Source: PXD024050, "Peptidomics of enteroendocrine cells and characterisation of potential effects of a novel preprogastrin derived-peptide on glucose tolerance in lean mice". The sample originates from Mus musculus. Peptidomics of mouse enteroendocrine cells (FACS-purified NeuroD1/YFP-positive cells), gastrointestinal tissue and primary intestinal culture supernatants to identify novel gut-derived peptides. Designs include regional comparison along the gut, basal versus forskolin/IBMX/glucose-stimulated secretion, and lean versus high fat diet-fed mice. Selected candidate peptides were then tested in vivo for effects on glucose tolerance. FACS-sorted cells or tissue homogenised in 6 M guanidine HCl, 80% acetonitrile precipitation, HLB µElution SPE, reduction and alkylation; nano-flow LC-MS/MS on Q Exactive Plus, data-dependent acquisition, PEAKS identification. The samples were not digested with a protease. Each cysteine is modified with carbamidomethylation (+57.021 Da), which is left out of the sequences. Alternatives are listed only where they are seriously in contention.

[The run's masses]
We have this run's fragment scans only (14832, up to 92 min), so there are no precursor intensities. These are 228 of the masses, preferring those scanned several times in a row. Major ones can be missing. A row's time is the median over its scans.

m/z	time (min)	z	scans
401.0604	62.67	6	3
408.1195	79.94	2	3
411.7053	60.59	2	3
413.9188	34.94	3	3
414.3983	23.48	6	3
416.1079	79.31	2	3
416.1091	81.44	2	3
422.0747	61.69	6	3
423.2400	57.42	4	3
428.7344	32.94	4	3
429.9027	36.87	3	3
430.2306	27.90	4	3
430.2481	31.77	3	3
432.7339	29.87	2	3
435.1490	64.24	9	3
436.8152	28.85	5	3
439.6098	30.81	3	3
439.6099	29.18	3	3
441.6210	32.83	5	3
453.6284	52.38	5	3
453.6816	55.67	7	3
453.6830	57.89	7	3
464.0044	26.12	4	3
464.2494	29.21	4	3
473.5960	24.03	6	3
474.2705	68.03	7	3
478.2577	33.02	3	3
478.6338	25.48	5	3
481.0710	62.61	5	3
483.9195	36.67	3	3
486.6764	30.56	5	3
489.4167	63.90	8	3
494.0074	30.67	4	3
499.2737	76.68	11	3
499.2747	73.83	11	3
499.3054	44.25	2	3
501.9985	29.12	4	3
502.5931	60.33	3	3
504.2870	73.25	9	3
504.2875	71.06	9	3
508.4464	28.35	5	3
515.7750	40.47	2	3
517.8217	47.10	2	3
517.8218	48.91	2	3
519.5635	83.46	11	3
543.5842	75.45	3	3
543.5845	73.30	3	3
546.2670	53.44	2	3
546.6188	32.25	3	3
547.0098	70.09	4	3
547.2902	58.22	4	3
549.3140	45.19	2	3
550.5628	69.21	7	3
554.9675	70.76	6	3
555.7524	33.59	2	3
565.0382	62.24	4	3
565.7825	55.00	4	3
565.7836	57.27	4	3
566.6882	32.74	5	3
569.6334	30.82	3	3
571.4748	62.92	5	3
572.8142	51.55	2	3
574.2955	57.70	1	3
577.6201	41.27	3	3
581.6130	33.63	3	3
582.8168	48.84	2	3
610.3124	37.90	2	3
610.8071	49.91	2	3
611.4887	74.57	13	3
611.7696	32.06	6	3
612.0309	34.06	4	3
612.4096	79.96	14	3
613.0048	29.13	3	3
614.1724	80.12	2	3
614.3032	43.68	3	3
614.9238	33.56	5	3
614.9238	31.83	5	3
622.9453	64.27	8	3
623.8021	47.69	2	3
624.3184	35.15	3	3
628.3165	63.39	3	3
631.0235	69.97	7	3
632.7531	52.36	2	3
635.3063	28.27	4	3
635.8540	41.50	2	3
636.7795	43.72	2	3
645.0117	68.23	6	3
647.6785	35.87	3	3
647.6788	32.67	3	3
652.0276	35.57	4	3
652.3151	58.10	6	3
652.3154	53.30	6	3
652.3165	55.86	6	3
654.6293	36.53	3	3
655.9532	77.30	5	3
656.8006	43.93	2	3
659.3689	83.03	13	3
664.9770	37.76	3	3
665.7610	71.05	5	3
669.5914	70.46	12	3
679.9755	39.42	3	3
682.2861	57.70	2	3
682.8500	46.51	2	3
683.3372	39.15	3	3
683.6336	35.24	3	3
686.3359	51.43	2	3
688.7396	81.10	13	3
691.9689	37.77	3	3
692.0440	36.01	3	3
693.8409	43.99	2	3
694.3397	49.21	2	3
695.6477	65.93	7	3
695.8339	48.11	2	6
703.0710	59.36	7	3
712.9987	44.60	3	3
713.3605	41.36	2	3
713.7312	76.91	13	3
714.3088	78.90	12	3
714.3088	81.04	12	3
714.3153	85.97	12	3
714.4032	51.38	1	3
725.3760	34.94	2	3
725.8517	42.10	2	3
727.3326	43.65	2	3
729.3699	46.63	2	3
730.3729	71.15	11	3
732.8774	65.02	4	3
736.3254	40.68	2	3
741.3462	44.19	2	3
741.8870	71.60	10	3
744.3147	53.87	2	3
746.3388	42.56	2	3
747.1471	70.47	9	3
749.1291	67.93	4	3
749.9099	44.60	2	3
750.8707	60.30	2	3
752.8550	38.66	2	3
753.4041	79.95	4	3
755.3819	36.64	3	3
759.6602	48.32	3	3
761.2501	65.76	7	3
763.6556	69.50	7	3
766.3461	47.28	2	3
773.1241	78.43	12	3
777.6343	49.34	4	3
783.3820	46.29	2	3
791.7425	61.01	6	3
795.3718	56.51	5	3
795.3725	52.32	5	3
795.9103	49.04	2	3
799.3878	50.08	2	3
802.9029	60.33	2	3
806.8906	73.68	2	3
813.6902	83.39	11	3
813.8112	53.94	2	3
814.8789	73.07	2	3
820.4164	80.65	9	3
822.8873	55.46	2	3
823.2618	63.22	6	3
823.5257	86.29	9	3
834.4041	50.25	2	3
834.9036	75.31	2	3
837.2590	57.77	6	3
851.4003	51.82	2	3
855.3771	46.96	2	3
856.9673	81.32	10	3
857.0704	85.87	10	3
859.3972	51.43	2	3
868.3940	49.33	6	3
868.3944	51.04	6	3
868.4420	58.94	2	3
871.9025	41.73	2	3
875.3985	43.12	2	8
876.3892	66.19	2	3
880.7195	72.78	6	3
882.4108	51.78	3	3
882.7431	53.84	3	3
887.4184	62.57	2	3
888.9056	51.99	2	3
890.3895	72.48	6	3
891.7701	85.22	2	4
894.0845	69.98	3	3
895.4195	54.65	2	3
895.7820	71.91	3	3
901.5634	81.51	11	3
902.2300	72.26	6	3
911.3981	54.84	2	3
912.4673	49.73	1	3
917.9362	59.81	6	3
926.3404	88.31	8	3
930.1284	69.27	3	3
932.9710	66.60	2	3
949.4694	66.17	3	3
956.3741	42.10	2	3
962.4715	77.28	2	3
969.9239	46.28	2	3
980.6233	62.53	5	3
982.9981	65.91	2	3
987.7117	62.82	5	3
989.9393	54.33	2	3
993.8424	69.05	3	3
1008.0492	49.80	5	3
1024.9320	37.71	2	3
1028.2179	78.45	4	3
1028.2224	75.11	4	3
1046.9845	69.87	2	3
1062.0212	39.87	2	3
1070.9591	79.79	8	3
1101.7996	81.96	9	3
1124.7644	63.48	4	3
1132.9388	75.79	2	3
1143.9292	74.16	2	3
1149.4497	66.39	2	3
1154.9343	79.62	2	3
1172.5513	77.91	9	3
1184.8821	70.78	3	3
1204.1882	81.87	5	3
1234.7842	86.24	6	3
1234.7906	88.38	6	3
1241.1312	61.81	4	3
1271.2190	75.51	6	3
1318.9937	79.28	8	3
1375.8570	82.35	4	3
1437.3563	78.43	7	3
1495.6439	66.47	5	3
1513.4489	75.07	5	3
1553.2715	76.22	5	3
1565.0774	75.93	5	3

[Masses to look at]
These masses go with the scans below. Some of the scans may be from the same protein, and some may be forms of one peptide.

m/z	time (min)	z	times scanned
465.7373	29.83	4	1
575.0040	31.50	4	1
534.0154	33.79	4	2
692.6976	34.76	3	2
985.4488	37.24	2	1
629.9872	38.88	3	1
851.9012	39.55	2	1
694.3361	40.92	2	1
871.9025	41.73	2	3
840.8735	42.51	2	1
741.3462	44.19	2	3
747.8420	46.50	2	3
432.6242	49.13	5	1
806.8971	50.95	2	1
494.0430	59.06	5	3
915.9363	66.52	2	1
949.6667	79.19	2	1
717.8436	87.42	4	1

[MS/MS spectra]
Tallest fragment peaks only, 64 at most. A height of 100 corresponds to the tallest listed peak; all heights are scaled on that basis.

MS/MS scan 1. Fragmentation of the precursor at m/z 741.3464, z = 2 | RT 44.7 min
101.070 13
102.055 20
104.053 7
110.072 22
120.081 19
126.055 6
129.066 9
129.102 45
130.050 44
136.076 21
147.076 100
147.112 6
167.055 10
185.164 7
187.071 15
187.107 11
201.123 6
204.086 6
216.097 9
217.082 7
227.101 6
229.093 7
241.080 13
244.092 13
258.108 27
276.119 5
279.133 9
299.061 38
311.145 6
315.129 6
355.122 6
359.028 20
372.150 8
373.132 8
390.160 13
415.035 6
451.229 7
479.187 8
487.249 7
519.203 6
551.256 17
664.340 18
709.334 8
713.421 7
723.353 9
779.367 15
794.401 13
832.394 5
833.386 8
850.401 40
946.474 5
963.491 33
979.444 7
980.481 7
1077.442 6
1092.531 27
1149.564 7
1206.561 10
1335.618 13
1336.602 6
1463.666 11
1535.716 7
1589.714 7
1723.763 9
Leading candidate: LGEHNIDALEGGEQ, probability 0.99
From: trypsin (Prss3b, Q9CPN9)
Marked peaks: 101.070 imm. Q, 102.055 imm. E, 110.072 imm. H, 129.066 y1-H2O+, 130.050 y1-NH3+, 147.076 y1+, 187.071 int(GE), 244.092 int(EGG), 258.108 y2-H2O+, 276.119 y2+, 315.129 y3-H2O+, 372.150 y4-H2O+, 373.132 y4-NH3+, 390.160 y4+, 519.203 y5+, 551.256 b5+, 664.340 b6+, 779.367 b7+, 832.394 b8-H2O+, 833.386 b8-NH3+, 850.401 b8+, 963.491 b9+, 1092.531 b10+, 1149.564 b11+, 1206.561 b12+, 1335.618 b13+

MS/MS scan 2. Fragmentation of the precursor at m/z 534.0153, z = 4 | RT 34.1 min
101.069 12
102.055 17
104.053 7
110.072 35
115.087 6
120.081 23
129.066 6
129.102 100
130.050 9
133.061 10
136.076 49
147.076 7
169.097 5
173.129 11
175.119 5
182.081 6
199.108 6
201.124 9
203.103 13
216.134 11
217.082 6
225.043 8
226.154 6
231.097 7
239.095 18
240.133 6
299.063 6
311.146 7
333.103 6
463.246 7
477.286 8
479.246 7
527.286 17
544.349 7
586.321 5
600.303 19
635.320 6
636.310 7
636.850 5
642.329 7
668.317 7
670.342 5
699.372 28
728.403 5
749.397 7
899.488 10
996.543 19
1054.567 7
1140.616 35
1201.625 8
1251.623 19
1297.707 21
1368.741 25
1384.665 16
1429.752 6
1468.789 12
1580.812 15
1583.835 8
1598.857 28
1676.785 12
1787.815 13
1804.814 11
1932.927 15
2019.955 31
Leading candidate: ISKQEYDESGPSIVHRKC, probability 0.99
From: Actin, cytoplasmic 2 (Actg1, P63260) (or a close relative)
Marked peaks: 102.055 imm. E, 110.072 imm. H, 136.076 imm. Y, 173.129 a2+, 201.124 b2+, 216.134 int(SK), 217.082 int(ES), 463.246 y3+, 527.286 y9++, 586.321 b5+, 600.303 y4+, 635.320 y11++, 699.372 y5+, 899.488 y7+, 996.543 y8+, 1251.623 y11-H2O+, 1384.665 y12+, 1676.785 y14+, 1787.815 y15-NH3+, 1804.814 y15+, 1932.927 y16+, 2019.955 y17+

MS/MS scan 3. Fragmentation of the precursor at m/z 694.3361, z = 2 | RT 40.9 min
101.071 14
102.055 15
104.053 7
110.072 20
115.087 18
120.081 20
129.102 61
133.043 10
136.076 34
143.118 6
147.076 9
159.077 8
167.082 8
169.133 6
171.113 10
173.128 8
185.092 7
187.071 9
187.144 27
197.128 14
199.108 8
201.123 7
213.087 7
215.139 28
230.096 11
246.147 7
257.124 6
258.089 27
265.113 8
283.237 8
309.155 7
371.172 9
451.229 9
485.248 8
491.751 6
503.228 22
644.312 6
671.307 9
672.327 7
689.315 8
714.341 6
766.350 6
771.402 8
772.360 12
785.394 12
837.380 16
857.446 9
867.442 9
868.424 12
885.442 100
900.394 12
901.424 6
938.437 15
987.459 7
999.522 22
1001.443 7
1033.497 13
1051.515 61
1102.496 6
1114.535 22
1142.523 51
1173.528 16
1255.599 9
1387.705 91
Leading candidate: LTADDRVNPCIGG, probability 0.99
From: Fructose-bisphosphate aldolase A (Aldoa, P05064)
Marked peaks: 133.043 imm. C(cam), 187.144 a2+, 197.128 b2-H2O+, 215.139 b2+, 246.147 y3+, 371.172 int(PCI), 485.248 int(DRVN), 491.751 b9++, 503.228 y5+, 672.327 b6+, 771.402 b7+, 857.446 a8+, 867.442 b8-H2O+, 868.424 b8-NH3+, 885.442 b8+, 987.459 y9+, 1102.496 y10+, 1114.535 a10+, 1142.523 b10+, 1173.528 y11+, 1255.599 b11+

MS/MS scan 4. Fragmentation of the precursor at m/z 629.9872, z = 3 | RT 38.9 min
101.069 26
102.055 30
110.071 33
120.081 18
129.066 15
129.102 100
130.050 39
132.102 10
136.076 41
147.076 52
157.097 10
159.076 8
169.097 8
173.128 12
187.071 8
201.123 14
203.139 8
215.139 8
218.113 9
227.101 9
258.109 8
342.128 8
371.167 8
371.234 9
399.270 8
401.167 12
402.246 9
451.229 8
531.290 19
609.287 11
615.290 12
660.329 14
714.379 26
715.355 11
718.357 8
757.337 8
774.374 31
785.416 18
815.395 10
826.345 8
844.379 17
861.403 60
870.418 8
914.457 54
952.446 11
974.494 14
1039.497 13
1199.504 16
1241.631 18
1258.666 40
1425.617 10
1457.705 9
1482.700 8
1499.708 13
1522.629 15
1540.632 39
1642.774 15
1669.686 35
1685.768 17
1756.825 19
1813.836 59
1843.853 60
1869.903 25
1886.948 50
Leading candidate: KAVTEQGAELSNEERNL, probability 0.99
From: 14-3-3 protein theta (Ywhaq, P68254)
Marked peaks: 102.055 imm. E, 132.102 y1+, 258.109 int(GAE), 402.246 y3+, 531.290 y4+, 660.329 y5+, 714.379 b7+, 757.337 y6-NH3+, 774.374 y6+, 785.416 b8+, 844.379 y7-NH3+, 861.403 y7+, 870.418 b16-NH3++, 914.457 b9+, 974.494 y8+, 1756.825 b16+

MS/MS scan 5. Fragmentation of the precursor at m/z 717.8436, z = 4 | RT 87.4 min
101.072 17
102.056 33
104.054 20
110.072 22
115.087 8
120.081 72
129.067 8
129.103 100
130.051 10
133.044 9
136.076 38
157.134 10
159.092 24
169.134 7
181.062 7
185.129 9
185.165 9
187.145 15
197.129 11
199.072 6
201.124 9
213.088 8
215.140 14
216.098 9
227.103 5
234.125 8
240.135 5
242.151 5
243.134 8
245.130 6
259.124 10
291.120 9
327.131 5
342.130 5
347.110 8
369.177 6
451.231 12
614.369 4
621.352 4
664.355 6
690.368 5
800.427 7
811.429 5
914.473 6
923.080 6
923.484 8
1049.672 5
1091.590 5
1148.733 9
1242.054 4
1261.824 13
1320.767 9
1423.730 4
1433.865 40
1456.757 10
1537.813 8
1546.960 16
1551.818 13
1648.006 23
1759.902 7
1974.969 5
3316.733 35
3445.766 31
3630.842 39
Leading candidate: unidentified

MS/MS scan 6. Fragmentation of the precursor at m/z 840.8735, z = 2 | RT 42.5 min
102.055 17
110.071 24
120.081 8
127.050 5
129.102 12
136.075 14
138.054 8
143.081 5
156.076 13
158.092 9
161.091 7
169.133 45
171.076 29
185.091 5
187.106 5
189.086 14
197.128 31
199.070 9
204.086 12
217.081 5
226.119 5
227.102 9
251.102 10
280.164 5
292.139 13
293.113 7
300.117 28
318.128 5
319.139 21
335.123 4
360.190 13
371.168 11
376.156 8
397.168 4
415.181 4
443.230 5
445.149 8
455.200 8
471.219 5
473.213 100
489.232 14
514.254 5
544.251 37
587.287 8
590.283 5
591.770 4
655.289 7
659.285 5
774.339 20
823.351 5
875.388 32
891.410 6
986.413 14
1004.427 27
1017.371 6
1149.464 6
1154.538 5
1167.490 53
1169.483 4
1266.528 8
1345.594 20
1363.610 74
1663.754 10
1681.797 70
Leading candidate: TSEPVYETTEAPGHY, probability 0.99
From: Src substrate cortactin (Cttn, Q60598)
Marked peaks: 102.055 imm. E, 110.071 imm. H, 136.075 imm. Y, 161.091 a2+, 169.133 int(PV-CO), 171.076 b2-H2O+, 189.086 b2+, 197.128 int(PV), 199.070 int(SE-H2O), 217.081 int(SE), 226.119 int(APG), 227.102 int(EP), 292.139 int(PGH), 293.113 int(YE), 300.117 b3-H2O+, 318.128 b3+, 319.139 y2+, 360.190 int(PVY), 376.156 y3+, 397.168 b4-H2O+, 415.181 b4+, 455.200 y4-H2O+, 473.213 y4+, 489.232 int(EPVY), 514.254 b5+, 544.251 y5+, 590.283 int(PVYET), 774.339 y7+, 875.388 y8+, 986.413 y9-H2O+, 1004.427 y9+, 1167.490 y10+, 1345.594 y12-H2O+, 1363.610 y12+

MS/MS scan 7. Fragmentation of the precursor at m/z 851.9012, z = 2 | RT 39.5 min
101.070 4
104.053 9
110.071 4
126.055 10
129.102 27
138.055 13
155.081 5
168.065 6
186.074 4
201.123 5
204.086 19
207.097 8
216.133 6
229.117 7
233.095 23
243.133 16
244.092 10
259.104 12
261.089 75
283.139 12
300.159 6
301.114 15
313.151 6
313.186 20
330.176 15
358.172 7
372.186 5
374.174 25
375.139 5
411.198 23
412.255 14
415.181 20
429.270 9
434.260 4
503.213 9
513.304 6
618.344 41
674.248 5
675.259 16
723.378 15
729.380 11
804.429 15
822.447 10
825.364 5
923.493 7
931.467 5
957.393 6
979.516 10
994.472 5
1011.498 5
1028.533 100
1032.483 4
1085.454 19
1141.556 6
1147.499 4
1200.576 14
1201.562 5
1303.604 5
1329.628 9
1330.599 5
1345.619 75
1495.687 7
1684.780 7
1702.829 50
Leading candidate: MELEGDPGQQPSKVTS, probability 0.99
From: Uncharacterized protein C5orf46 homolog (Gm94, Q3V2D2)
Marked peaks: 101.070 imm. Q, 104.053 imm. M, 155.081 int(PG), 201.123 int(VT), 207.097 y2+, 216.133 int(SK), 233.095 a2+, 243.133 int(EL), 261.089 b2+, 283.139 int(PGQ), 313.151 int(QPS), 313.186 int(PSK), 374.174 b3+, 411.198 int(PGQQ), 412.255 int(PSKV), 415.181 int(LEGD), 434.260 y4+, 503.213 b4+, 513.304 int(PSKVT), 618.344 y6+, 675.259 b6+, 729.380 y7-NH3+, 957.393 b9+, 1011.498 y10-NH3+, 1028.533 y10+, 1085.454 b10+, 1200.576 y12+, 1329.628 y13+

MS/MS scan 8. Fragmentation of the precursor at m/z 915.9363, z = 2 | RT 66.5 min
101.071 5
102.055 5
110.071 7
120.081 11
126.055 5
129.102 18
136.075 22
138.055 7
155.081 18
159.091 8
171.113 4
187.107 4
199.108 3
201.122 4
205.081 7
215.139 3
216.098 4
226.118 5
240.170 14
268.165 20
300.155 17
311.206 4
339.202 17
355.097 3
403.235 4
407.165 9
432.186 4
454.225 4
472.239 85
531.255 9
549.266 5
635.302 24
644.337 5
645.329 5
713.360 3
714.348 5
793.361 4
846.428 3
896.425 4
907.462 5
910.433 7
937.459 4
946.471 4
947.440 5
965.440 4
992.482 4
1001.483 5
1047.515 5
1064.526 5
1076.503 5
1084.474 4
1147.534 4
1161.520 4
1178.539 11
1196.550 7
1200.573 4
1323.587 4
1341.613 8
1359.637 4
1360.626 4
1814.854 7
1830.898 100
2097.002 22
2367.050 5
Leading candidate: YANTVLSGGTTMYPGIAD, probability 0.60
From: Actin, cytoplasmic 2 (Actg1, P63260) (or a close relative), if the peptide is right
Marked peaks: 136.075 imm. Y, 205.081 y2+, 216.098 int(GGT), 268.165 int(PGI), 300.155 y3-H2O+, 339.202 int(PGIA), 432.186 b4-H2O+, 454.225 y5-H2O+, 472.239 y5+, 531.255 b5-H2O+, 549.266 b5+, 635.302 y6+, 644.337 b6-H2O+, 645.329 b6-NH3+, 946.471 b10-H2O+, 947.440 b10-NH3+, 1047.515 b11-H2O+, 1178.539 b12-H2O+, 1196.550 b12+, 1341.613 b13-H2O+, 1359.637 b13+

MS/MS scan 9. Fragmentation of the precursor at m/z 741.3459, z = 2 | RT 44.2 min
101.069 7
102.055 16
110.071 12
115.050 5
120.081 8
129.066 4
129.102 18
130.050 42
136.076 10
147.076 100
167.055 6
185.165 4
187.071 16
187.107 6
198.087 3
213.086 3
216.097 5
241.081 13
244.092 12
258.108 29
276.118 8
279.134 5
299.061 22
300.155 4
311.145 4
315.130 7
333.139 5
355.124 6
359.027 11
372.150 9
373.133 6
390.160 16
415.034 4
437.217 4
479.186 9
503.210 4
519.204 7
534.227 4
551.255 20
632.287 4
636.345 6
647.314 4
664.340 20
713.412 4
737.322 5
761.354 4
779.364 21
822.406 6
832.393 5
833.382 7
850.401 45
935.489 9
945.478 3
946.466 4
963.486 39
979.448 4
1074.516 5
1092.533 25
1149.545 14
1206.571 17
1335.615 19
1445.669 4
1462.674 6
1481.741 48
Same precursor as scan 1. The peaks in common include that scan's b10+, b11+, b12+, b13+, y1+, y2+, y4+ and y5+.
Leading candidate: LGEHNIDALEGGEQ, probability 0.99
From: trypsin (Prss3b, Q9CPN9)
Marked peaks: 102.055 imm. E, 110.071 imm. H, 115.050 int(GG), 129.066 y1-H2O+, 130.050 y1-NH3+, 147.076 y1+, 187.071 int(GE), 244.092 int(EGG), 258.108 y2-H2O+, 276.118 y2+, 300.155 b3+, 315.130 y3-H2O+, 333.139 y3+, 372.150 y4-H2O+, 373.133 y4-NH3+, 390.160 y4+, 437.217 b4+, 519.204 y5+, 534.227 b5-NH3+, 551.255 b5+, 632.287 y6+, 636.345 a6+, 647.314 b6-NH3+, 664.340 b6+, 761.354 b7-H2O+, 779.364 b7+, 822.406 a8+, 832.393 b8-H2O+, 833.382 b8-NH3+, 850.401 b8+, 935.489 a9+, 945.478 b9-H2O+, 946.466 b9-NH3+, 963.486 b9+, 1074.516 b10-H2O+, 1092.533 b10+, 1149.545 b11+, 1206.571 b12+, 1335.615 b13+

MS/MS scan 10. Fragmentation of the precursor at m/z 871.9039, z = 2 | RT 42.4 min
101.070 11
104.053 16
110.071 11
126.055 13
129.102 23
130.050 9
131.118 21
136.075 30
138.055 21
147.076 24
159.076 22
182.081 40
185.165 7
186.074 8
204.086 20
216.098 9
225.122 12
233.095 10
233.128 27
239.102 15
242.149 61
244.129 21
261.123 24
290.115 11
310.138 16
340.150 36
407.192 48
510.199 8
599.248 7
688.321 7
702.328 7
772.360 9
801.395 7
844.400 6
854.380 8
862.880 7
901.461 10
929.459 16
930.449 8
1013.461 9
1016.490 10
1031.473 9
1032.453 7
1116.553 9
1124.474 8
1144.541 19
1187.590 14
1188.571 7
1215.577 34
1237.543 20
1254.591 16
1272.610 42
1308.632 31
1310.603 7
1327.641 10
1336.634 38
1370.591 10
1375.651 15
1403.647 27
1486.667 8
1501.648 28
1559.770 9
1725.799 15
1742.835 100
Leading candidate: LQMGTNRGASQAGMTGY, probability 0.99
From: Transgelin-2 (Tagln2, Q9WVA4)
Marked peaks: 101.070 imm. Q, 104.053 imm. M, 136.075 imm. Y, 182.081 y1+, 216.098 int(GAS), 225.122 b2-NH3+, 239.102 y2+, 242.149 b2+, 290.115 int(MGT), 340.150 y3+, 510.199 y5-H2O+, 599.248 y6+, 702.328 b14++, 772.360 b16-H2O++, 801.395 b7+, 901.461 a9+, 929.459 b9+, 1016.490 b10+, 1116.553 a11+, 1144.541 b11+, 1187.590 a12+, 1215.577 b12+, 1254.591 b13-H2O+, 1272.610 b13+, 1375.651 a14+, 1403.647 b14+, 1501.648 y15+

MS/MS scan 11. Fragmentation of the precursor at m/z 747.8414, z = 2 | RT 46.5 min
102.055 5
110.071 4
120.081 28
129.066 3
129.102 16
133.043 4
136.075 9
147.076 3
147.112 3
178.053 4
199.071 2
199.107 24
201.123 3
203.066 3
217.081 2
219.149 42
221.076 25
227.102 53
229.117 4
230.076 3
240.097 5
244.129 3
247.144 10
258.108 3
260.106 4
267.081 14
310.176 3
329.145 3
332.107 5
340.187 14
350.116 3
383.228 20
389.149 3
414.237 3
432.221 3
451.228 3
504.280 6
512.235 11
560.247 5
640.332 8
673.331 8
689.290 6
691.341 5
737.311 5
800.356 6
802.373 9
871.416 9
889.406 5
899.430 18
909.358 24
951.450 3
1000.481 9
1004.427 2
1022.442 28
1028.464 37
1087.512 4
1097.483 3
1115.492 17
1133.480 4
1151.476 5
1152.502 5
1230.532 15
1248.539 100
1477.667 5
Leading candidate: FVPEIGDKCVESD, probability 0.99
From: Odorant-binding protein 2a (Obp2a, Q8K1H9)
Marked peaks: 102.055 imm. E, 120.081 imm. F, 133.043 imm. C(cam), 199.071 int(ES-H2O), 199.107 int(PE-CO), 201.123 int(VE-CO), 203.066 y2-H2O+, 217.081 int(ES), 219.149 a2+, 221.076 y2+, 227.102 int(PE), 229.117 int(VE), 244.129 int(DK), 247.144 b2+, 260.106 int(CV), 332.107 y3-H2O+, 340.187 int(PEI), 350.116 y3+, 389.149 int(CVE), 512.235 int(PEIGD), 640.332 int(PEIGDK), 737.311 y6+, 909.358 y8+, 1004.427 y9-H2O+, 1022.442 y9+, 1133.480 y10-H2O+, 1151.476 y10+, 1230.532 y11-H2O+, 1248.539 y11+

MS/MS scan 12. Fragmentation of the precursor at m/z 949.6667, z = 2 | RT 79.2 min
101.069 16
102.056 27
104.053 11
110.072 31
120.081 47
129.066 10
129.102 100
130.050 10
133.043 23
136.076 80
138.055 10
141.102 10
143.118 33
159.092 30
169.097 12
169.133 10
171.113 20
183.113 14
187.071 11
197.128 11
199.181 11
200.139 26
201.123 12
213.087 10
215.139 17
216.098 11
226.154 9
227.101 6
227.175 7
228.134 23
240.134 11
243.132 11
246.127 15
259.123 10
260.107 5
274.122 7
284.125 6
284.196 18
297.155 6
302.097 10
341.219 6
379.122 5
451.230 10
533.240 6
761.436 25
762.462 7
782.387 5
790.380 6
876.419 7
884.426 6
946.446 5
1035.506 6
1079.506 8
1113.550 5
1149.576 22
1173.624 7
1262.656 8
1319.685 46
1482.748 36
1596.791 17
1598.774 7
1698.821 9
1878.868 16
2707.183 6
Leading candidate: not identified

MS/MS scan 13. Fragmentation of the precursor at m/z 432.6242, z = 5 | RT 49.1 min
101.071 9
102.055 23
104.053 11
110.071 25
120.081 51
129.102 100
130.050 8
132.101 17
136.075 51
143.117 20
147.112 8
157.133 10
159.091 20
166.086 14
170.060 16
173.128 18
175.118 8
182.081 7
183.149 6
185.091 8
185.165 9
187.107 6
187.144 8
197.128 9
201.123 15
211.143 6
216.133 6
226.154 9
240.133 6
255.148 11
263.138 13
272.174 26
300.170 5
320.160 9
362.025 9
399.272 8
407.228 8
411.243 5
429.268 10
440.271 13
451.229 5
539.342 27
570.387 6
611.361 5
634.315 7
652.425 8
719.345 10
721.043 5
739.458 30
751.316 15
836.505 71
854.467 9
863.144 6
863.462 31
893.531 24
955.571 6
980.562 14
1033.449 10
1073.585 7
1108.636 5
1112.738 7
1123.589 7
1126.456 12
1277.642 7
Leading candidate: WISKQEYDESGPSIVHRK, probability 0.99
From: Actin, cytoplasmic 2 (Actg1, P63260) (or a close relative)
Marked peaks: 101.071 imm. Q, 102.055 imm. E, 110.071 imm. H, 129.102 y1-H2O+, 136.075 imm. Y, 147.112 y1+, 159.091 imm. W, 272.174 a2+, 300.170 b2+, 440.271 y3+, 539.342 y4+, 652.425 y5+, 739.458 y6+, 836.505 y7+, 893.531 y8+, 980.562 y9+, 1033.449 b8-NH3+

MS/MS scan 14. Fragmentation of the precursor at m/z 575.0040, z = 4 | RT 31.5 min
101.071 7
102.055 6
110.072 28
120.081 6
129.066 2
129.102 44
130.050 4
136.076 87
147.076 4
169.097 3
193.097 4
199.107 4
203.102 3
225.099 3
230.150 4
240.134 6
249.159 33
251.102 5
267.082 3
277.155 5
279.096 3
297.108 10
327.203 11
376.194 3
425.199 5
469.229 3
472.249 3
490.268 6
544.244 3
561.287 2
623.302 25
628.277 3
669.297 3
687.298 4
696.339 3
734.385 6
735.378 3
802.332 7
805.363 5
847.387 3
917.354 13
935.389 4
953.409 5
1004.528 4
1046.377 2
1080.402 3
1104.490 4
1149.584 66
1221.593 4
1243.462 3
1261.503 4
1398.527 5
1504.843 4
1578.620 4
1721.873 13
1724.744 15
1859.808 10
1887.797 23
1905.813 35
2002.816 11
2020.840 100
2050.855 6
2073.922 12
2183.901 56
Leading candidate: IYDGGARTEDDEQSHPTKYD, probability 0.90
From: Claudin-18 (Cldn18, P56857)
Marked peaks: 101.071 imm. Q, 102.055 imm. E, 110.072 imm. H, 129.066 int(GA), 136.076 imm. Y, 199.107 int(PT), 225.099 int(SH), 230.150 int(TK), 249.159 a2+, 277.155 b2+, 279.096 y2-H2O+, 297.108 y2+, 327.203 int(PTK), 425.199 y3+, 623.302 y5+, 847.387 y7+, 953.409 y17++, 1104.490 y9+, 1887.797 y17-H2O+, 1905.813 y17+, 2002.816 y18-H2O+, 2020.840 y18+, 2183.901 y19+

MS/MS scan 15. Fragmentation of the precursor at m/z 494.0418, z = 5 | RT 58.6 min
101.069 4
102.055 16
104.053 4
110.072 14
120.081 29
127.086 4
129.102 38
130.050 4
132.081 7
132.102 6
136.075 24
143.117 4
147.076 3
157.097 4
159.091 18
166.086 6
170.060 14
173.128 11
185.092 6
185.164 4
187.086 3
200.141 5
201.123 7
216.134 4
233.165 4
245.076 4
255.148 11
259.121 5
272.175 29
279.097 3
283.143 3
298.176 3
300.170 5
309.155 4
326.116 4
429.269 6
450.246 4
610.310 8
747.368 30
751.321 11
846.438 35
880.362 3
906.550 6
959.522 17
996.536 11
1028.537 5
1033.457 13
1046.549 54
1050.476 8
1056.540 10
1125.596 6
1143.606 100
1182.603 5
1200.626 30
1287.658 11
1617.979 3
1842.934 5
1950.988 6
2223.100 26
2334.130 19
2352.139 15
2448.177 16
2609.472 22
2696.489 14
Relative to scan 13, this peptide measures about 307.09 Da heavier. The peaks in common include scan 13's b2+. Moved by the same mass: that scan's y3+ to 747.368 (y5+ here), y4+ to 846.438 (y6+ here), y5+ to 959.522 (y7+ here), y6+ to 1046.549 (y8+ here), y7+ to 1143.606 (y9+ here).
Leading candidate: WISKQEYDESGPSIVHRKCF, probability 0.99
From: Actin, cytoplasmic 2 (Actg1, P63260) (or a close relative)
Marked peaks: 102.055 imm. E, 110.072 imm. H, 120.081 imm. F, 136.075 imm. Y, 157.097 int(PS-CO), 159.091 imm. W, 166.086 y1+, 173.128 int(IS-CO), 185.092 int(PS), 201.123 int(IS), 216.134 int(SK), 245.076 int(DE), 272.175 a2+, 279.097 int(YD), 298.176 int(PSI), 300.170 b2+, 326.116 y2+, 610.310 y4+, 747.368 y5+, 846.438 y6+, 959.522 y7+, 1028.537 y8-H2O+, 1033.457 b8-NH3+, 1046.549 y8+, 1050.476 b8+, 1125.596 y9-H2O+, 1143.606 y9+, 1200.626 y10+, 1287.658 y11+

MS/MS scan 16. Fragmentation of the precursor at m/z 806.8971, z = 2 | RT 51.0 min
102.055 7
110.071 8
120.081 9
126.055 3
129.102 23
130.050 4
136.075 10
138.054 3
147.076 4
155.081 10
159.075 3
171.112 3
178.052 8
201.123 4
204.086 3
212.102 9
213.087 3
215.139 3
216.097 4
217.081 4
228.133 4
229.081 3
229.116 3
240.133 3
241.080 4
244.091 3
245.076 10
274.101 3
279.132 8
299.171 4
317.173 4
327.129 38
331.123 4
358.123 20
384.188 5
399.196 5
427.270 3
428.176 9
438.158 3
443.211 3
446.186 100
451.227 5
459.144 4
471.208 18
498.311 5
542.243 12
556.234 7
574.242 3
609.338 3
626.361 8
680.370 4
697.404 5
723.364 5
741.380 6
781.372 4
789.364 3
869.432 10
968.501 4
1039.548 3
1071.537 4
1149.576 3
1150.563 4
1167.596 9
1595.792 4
Leading candidate: (ac)-ADEIAKAQVAQPGGDT, probability 0.99
From: Adenosine 5'-monophosphoramidase HINT1 (Hint1, P70349)
Marked peaks: 102.055 y1-H2O+, 155.081 int(PG), 171.112 int(VA), 212.102 int(PGG), 217.081 y2-H2O+, 228.133 int(QV), 229.081 b2+, 245.076 int(DE), 274.101 y3-H2O+, 299.171 int(AQV), 327.129 int(PGGD), 331.123 y4-H2O+, 358.123 b3+, 428.176 y5-H2O+, 443.211 a4+, 446.186 y5+, 471.208 b4+, 542.243 b5+, 556.234 y6-H2O+, 574.242 y6+, 723.364 b7-H2O+, 741.380 b7+, 869.432 b8+, 968.501 b9+, 1071.537 y11+, 1149.576 b11-H2O+, 1150.563 b11-NH3+, 1167.596 b11+

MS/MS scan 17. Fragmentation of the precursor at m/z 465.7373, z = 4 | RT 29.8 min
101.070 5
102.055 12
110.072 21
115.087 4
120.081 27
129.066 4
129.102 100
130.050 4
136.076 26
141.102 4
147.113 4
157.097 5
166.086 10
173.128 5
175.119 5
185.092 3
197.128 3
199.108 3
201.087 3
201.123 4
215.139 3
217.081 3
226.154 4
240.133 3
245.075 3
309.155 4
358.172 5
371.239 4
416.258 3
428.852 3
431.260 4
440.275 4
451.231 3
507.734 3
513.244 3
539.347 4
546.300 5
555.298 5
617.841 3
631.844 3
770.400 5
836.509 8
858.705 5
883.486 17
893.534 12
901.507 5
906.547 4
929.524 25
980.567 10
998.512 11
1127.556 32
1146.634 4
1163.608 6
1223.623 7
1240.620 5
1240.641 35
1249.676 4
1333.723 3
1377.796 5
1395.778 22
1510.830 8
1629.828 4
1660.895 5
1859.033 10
Compared with scan 13, this peptide measures about 299.16 Da lighter. Recurring here: that scan's y1+, y3+, y4+, y7+, y8+ and y9+.
Leading candidate: SKQEYDESGPSIVHRK, probability 0.90
From: Actin, cytoplasmic 2 (Actg1, P63260) (or a close relative)
Marked peaks: 101.070 imm. Q, 102.055 imm. E, 110.072 imm. H, 129.102 y1-H2O+, 136.076 imm. Y, 147.113 y1+, 199.108 b2-NH3+, 440.275 y3+, 539.347 y4+, 546.300 y10-H2O++, 836.509 y7+, 893.534 y8+, 980.567 y9+

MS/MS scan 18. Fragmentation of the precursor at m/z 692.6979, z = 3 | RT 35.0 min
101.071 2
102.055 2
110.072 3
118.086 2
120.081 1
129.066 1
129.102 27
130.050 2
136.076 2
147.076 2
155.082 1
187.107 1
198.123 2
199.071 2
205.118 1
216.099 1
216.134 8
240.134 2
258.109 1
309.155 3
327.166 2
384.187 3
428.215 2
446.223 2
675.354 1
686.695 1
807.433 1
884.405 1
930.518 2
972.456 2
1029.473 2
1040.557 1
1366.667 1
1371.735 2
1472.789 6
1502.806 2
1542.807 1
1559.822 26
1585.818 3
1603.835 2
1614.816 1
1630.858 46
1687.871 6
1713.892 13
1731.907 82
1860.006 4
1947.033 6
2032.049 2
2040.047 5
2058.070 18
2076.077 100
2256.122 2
Leading candidate: (ac)-SSKTASTNSIAQARRTVQQ, probability 0.90
From: Guanine nucleotide-binding protein G(I)/G(S)/G(O) subunit gamma-12 (Gng12, Q9DAS9)
Marked peaks: 101.071 imm. Q, 102.055 a1+, 129.066 y1-H2O+, 130.050 b1+, 147.076 y1+, 198.123 int(SK-H2O), 199.071 b2-H2O+, 216.099 int(TN), 216.134 int(SK), 258.109 y2-NH3+, 327.166 b3-H2O+, 428.215 b4-H2O+, 446.223 b4+, 686.695 precursor-H2O+++, 1040.557 y9-NH3+, 1371.735 y12+, 1472.789 y13+, 1542.807 y14-NH3+, 1559.822 y14+, 1630.858 y15+, 1713.892 y16-H2O+, 1731.907 y16+, 1860.006 y17+, 1947.033 y18+, 2076.077 precursor+

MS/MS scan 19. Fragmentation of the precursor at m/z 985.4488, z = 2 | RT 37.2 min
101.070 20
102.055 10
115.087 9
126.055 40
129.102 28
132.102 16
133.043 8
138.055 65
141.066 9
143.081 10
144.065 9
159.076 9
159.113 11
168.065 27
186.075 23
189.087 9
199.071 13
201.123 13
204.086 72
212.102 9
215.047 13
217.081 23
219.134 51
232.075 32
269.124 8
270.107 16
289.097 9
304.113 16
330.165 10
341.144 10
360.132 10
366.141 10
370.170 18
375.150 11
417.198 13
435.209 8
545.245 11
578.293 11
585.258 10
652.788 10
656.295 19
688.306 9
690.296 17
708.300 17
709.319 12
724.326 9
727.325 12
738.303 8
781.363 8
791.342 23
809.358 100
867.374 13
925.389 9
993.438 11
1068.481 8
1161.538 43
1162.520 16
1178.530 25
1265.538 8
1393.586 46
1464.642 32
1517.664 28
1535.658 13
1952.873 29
Leading candidate: ACQGKYTPSGQSGAAASESL, probability 0.99
From: Fructose-bisphosphate aldolase A (Aldoa, P05064)
Marked peaks: 101.070 imm. Q, 102.055 imm. E, 115.087 int(AA-CO), 132.102 y1+, 133.043 imm. C(cam), 141.066 int(AS-H2O), 143.081 int(AA), 159.076 int(AS), 189.087 int(SE-CO), 199.071 int(SE-H2O), 201.123 y2-H2O+, 217.081 int(SE), 219.134 y2+, 232.075 b2+, 289.097 int(CQ), 304.113 int(SES), 330.165 y3-H2O+, 360.132 b3+, 370.170 int(PSGQ), 375.150 int(ASES), 417.198 y4-H2O+, 435.209 y4+, 545.245 b5+, 652.788 b13-H2O++, 688.306 b14-H2O++, 690.296 b6-H2O+, 708.300 b6+, 724.326 b15-NH3++, 781.363 a7+, 791.342 b7-H2O+, 809.358 b7+, 867.374 b18-H2O++, 993.438 b9+, 1161.538 y13+, 1178.530 b11+, 1265.538 b12+, 1464.642 b15+, 1517.664 b16-H2O+

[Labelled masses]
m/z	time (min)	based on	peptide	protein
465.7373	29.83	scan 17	SKQEYDESGPSIVHRK	Actg1 (or a close relative)
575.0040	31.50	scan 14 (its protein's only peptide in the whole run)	IYDGGARTEDDEQSHPTKYD	Cldn18 (rests on one peptide)
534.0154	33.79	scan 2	ISKQEYDESGPSIVHRKC	Actg1 (or a close relative)
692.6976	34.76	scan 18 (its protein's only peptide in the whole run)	(ac)-SSKTASTNSIAQARRTVQQ	Gng12 (rests on one peptide)
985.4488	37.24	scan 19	ACQGKYTPSGQSGAAASESL	Aldoa
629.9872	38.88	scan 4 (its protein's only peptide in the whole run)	KAVTEQGAELSNEERNL	Ywhaq (rests on one peptide)
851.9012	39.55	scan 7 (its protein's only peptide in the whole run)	MELEGDPGQQPSKVTS	Gm94 (rests on one peptide)
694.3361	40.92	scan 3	LTADDRVNPCIGG	Aldoa
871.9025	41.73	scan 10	LQMGTNRGASQAGMTGY	Tagln2
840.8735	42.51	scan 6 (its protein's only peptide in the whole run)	TSEPVYETTEAPGHY	Cttn (rests on one peptide)
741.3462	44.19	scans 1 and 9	LGEHNIDALEGGEQ	Prss3b
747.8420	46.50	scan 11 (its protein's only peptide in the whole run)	FVPEIGDKCVESD	Obp2a (rests on one peptide)
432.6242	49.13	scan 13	WISKQEYDESGPSIVHRK	Actg1 (or a close relative)
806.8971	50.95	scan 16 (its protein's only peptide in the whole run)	(ac)-ADEIAKAQVAQPGGDT	Hint1 (rests on one peptide)
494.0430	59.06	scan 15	WISKQEYDESGPSIVHRKCF	Actg1 (or a close relative)
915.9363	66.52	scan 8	YANTVLSGGTTMYPGIAD (uncertain)	Actg1 (or a close relative), if the peptide is right
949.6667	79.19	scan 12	unknown	-
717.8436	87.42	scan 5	unknown	-

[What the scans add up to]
- Scans 2, 13, 15 and 17: 4 peptides of Actin, cytoplasmic 2 (Actg1, P63260). These scans cover residues 356-375 of its 375 residues. Each could also come from a close relative. Scan 8 may belong here too.
- Scans 3 and 19: 2 peptides of Fructose-bisphosphate aldolase A (Aldoa, P05064). These scans cover residues 64-76 and 338-357 of its 364 residues.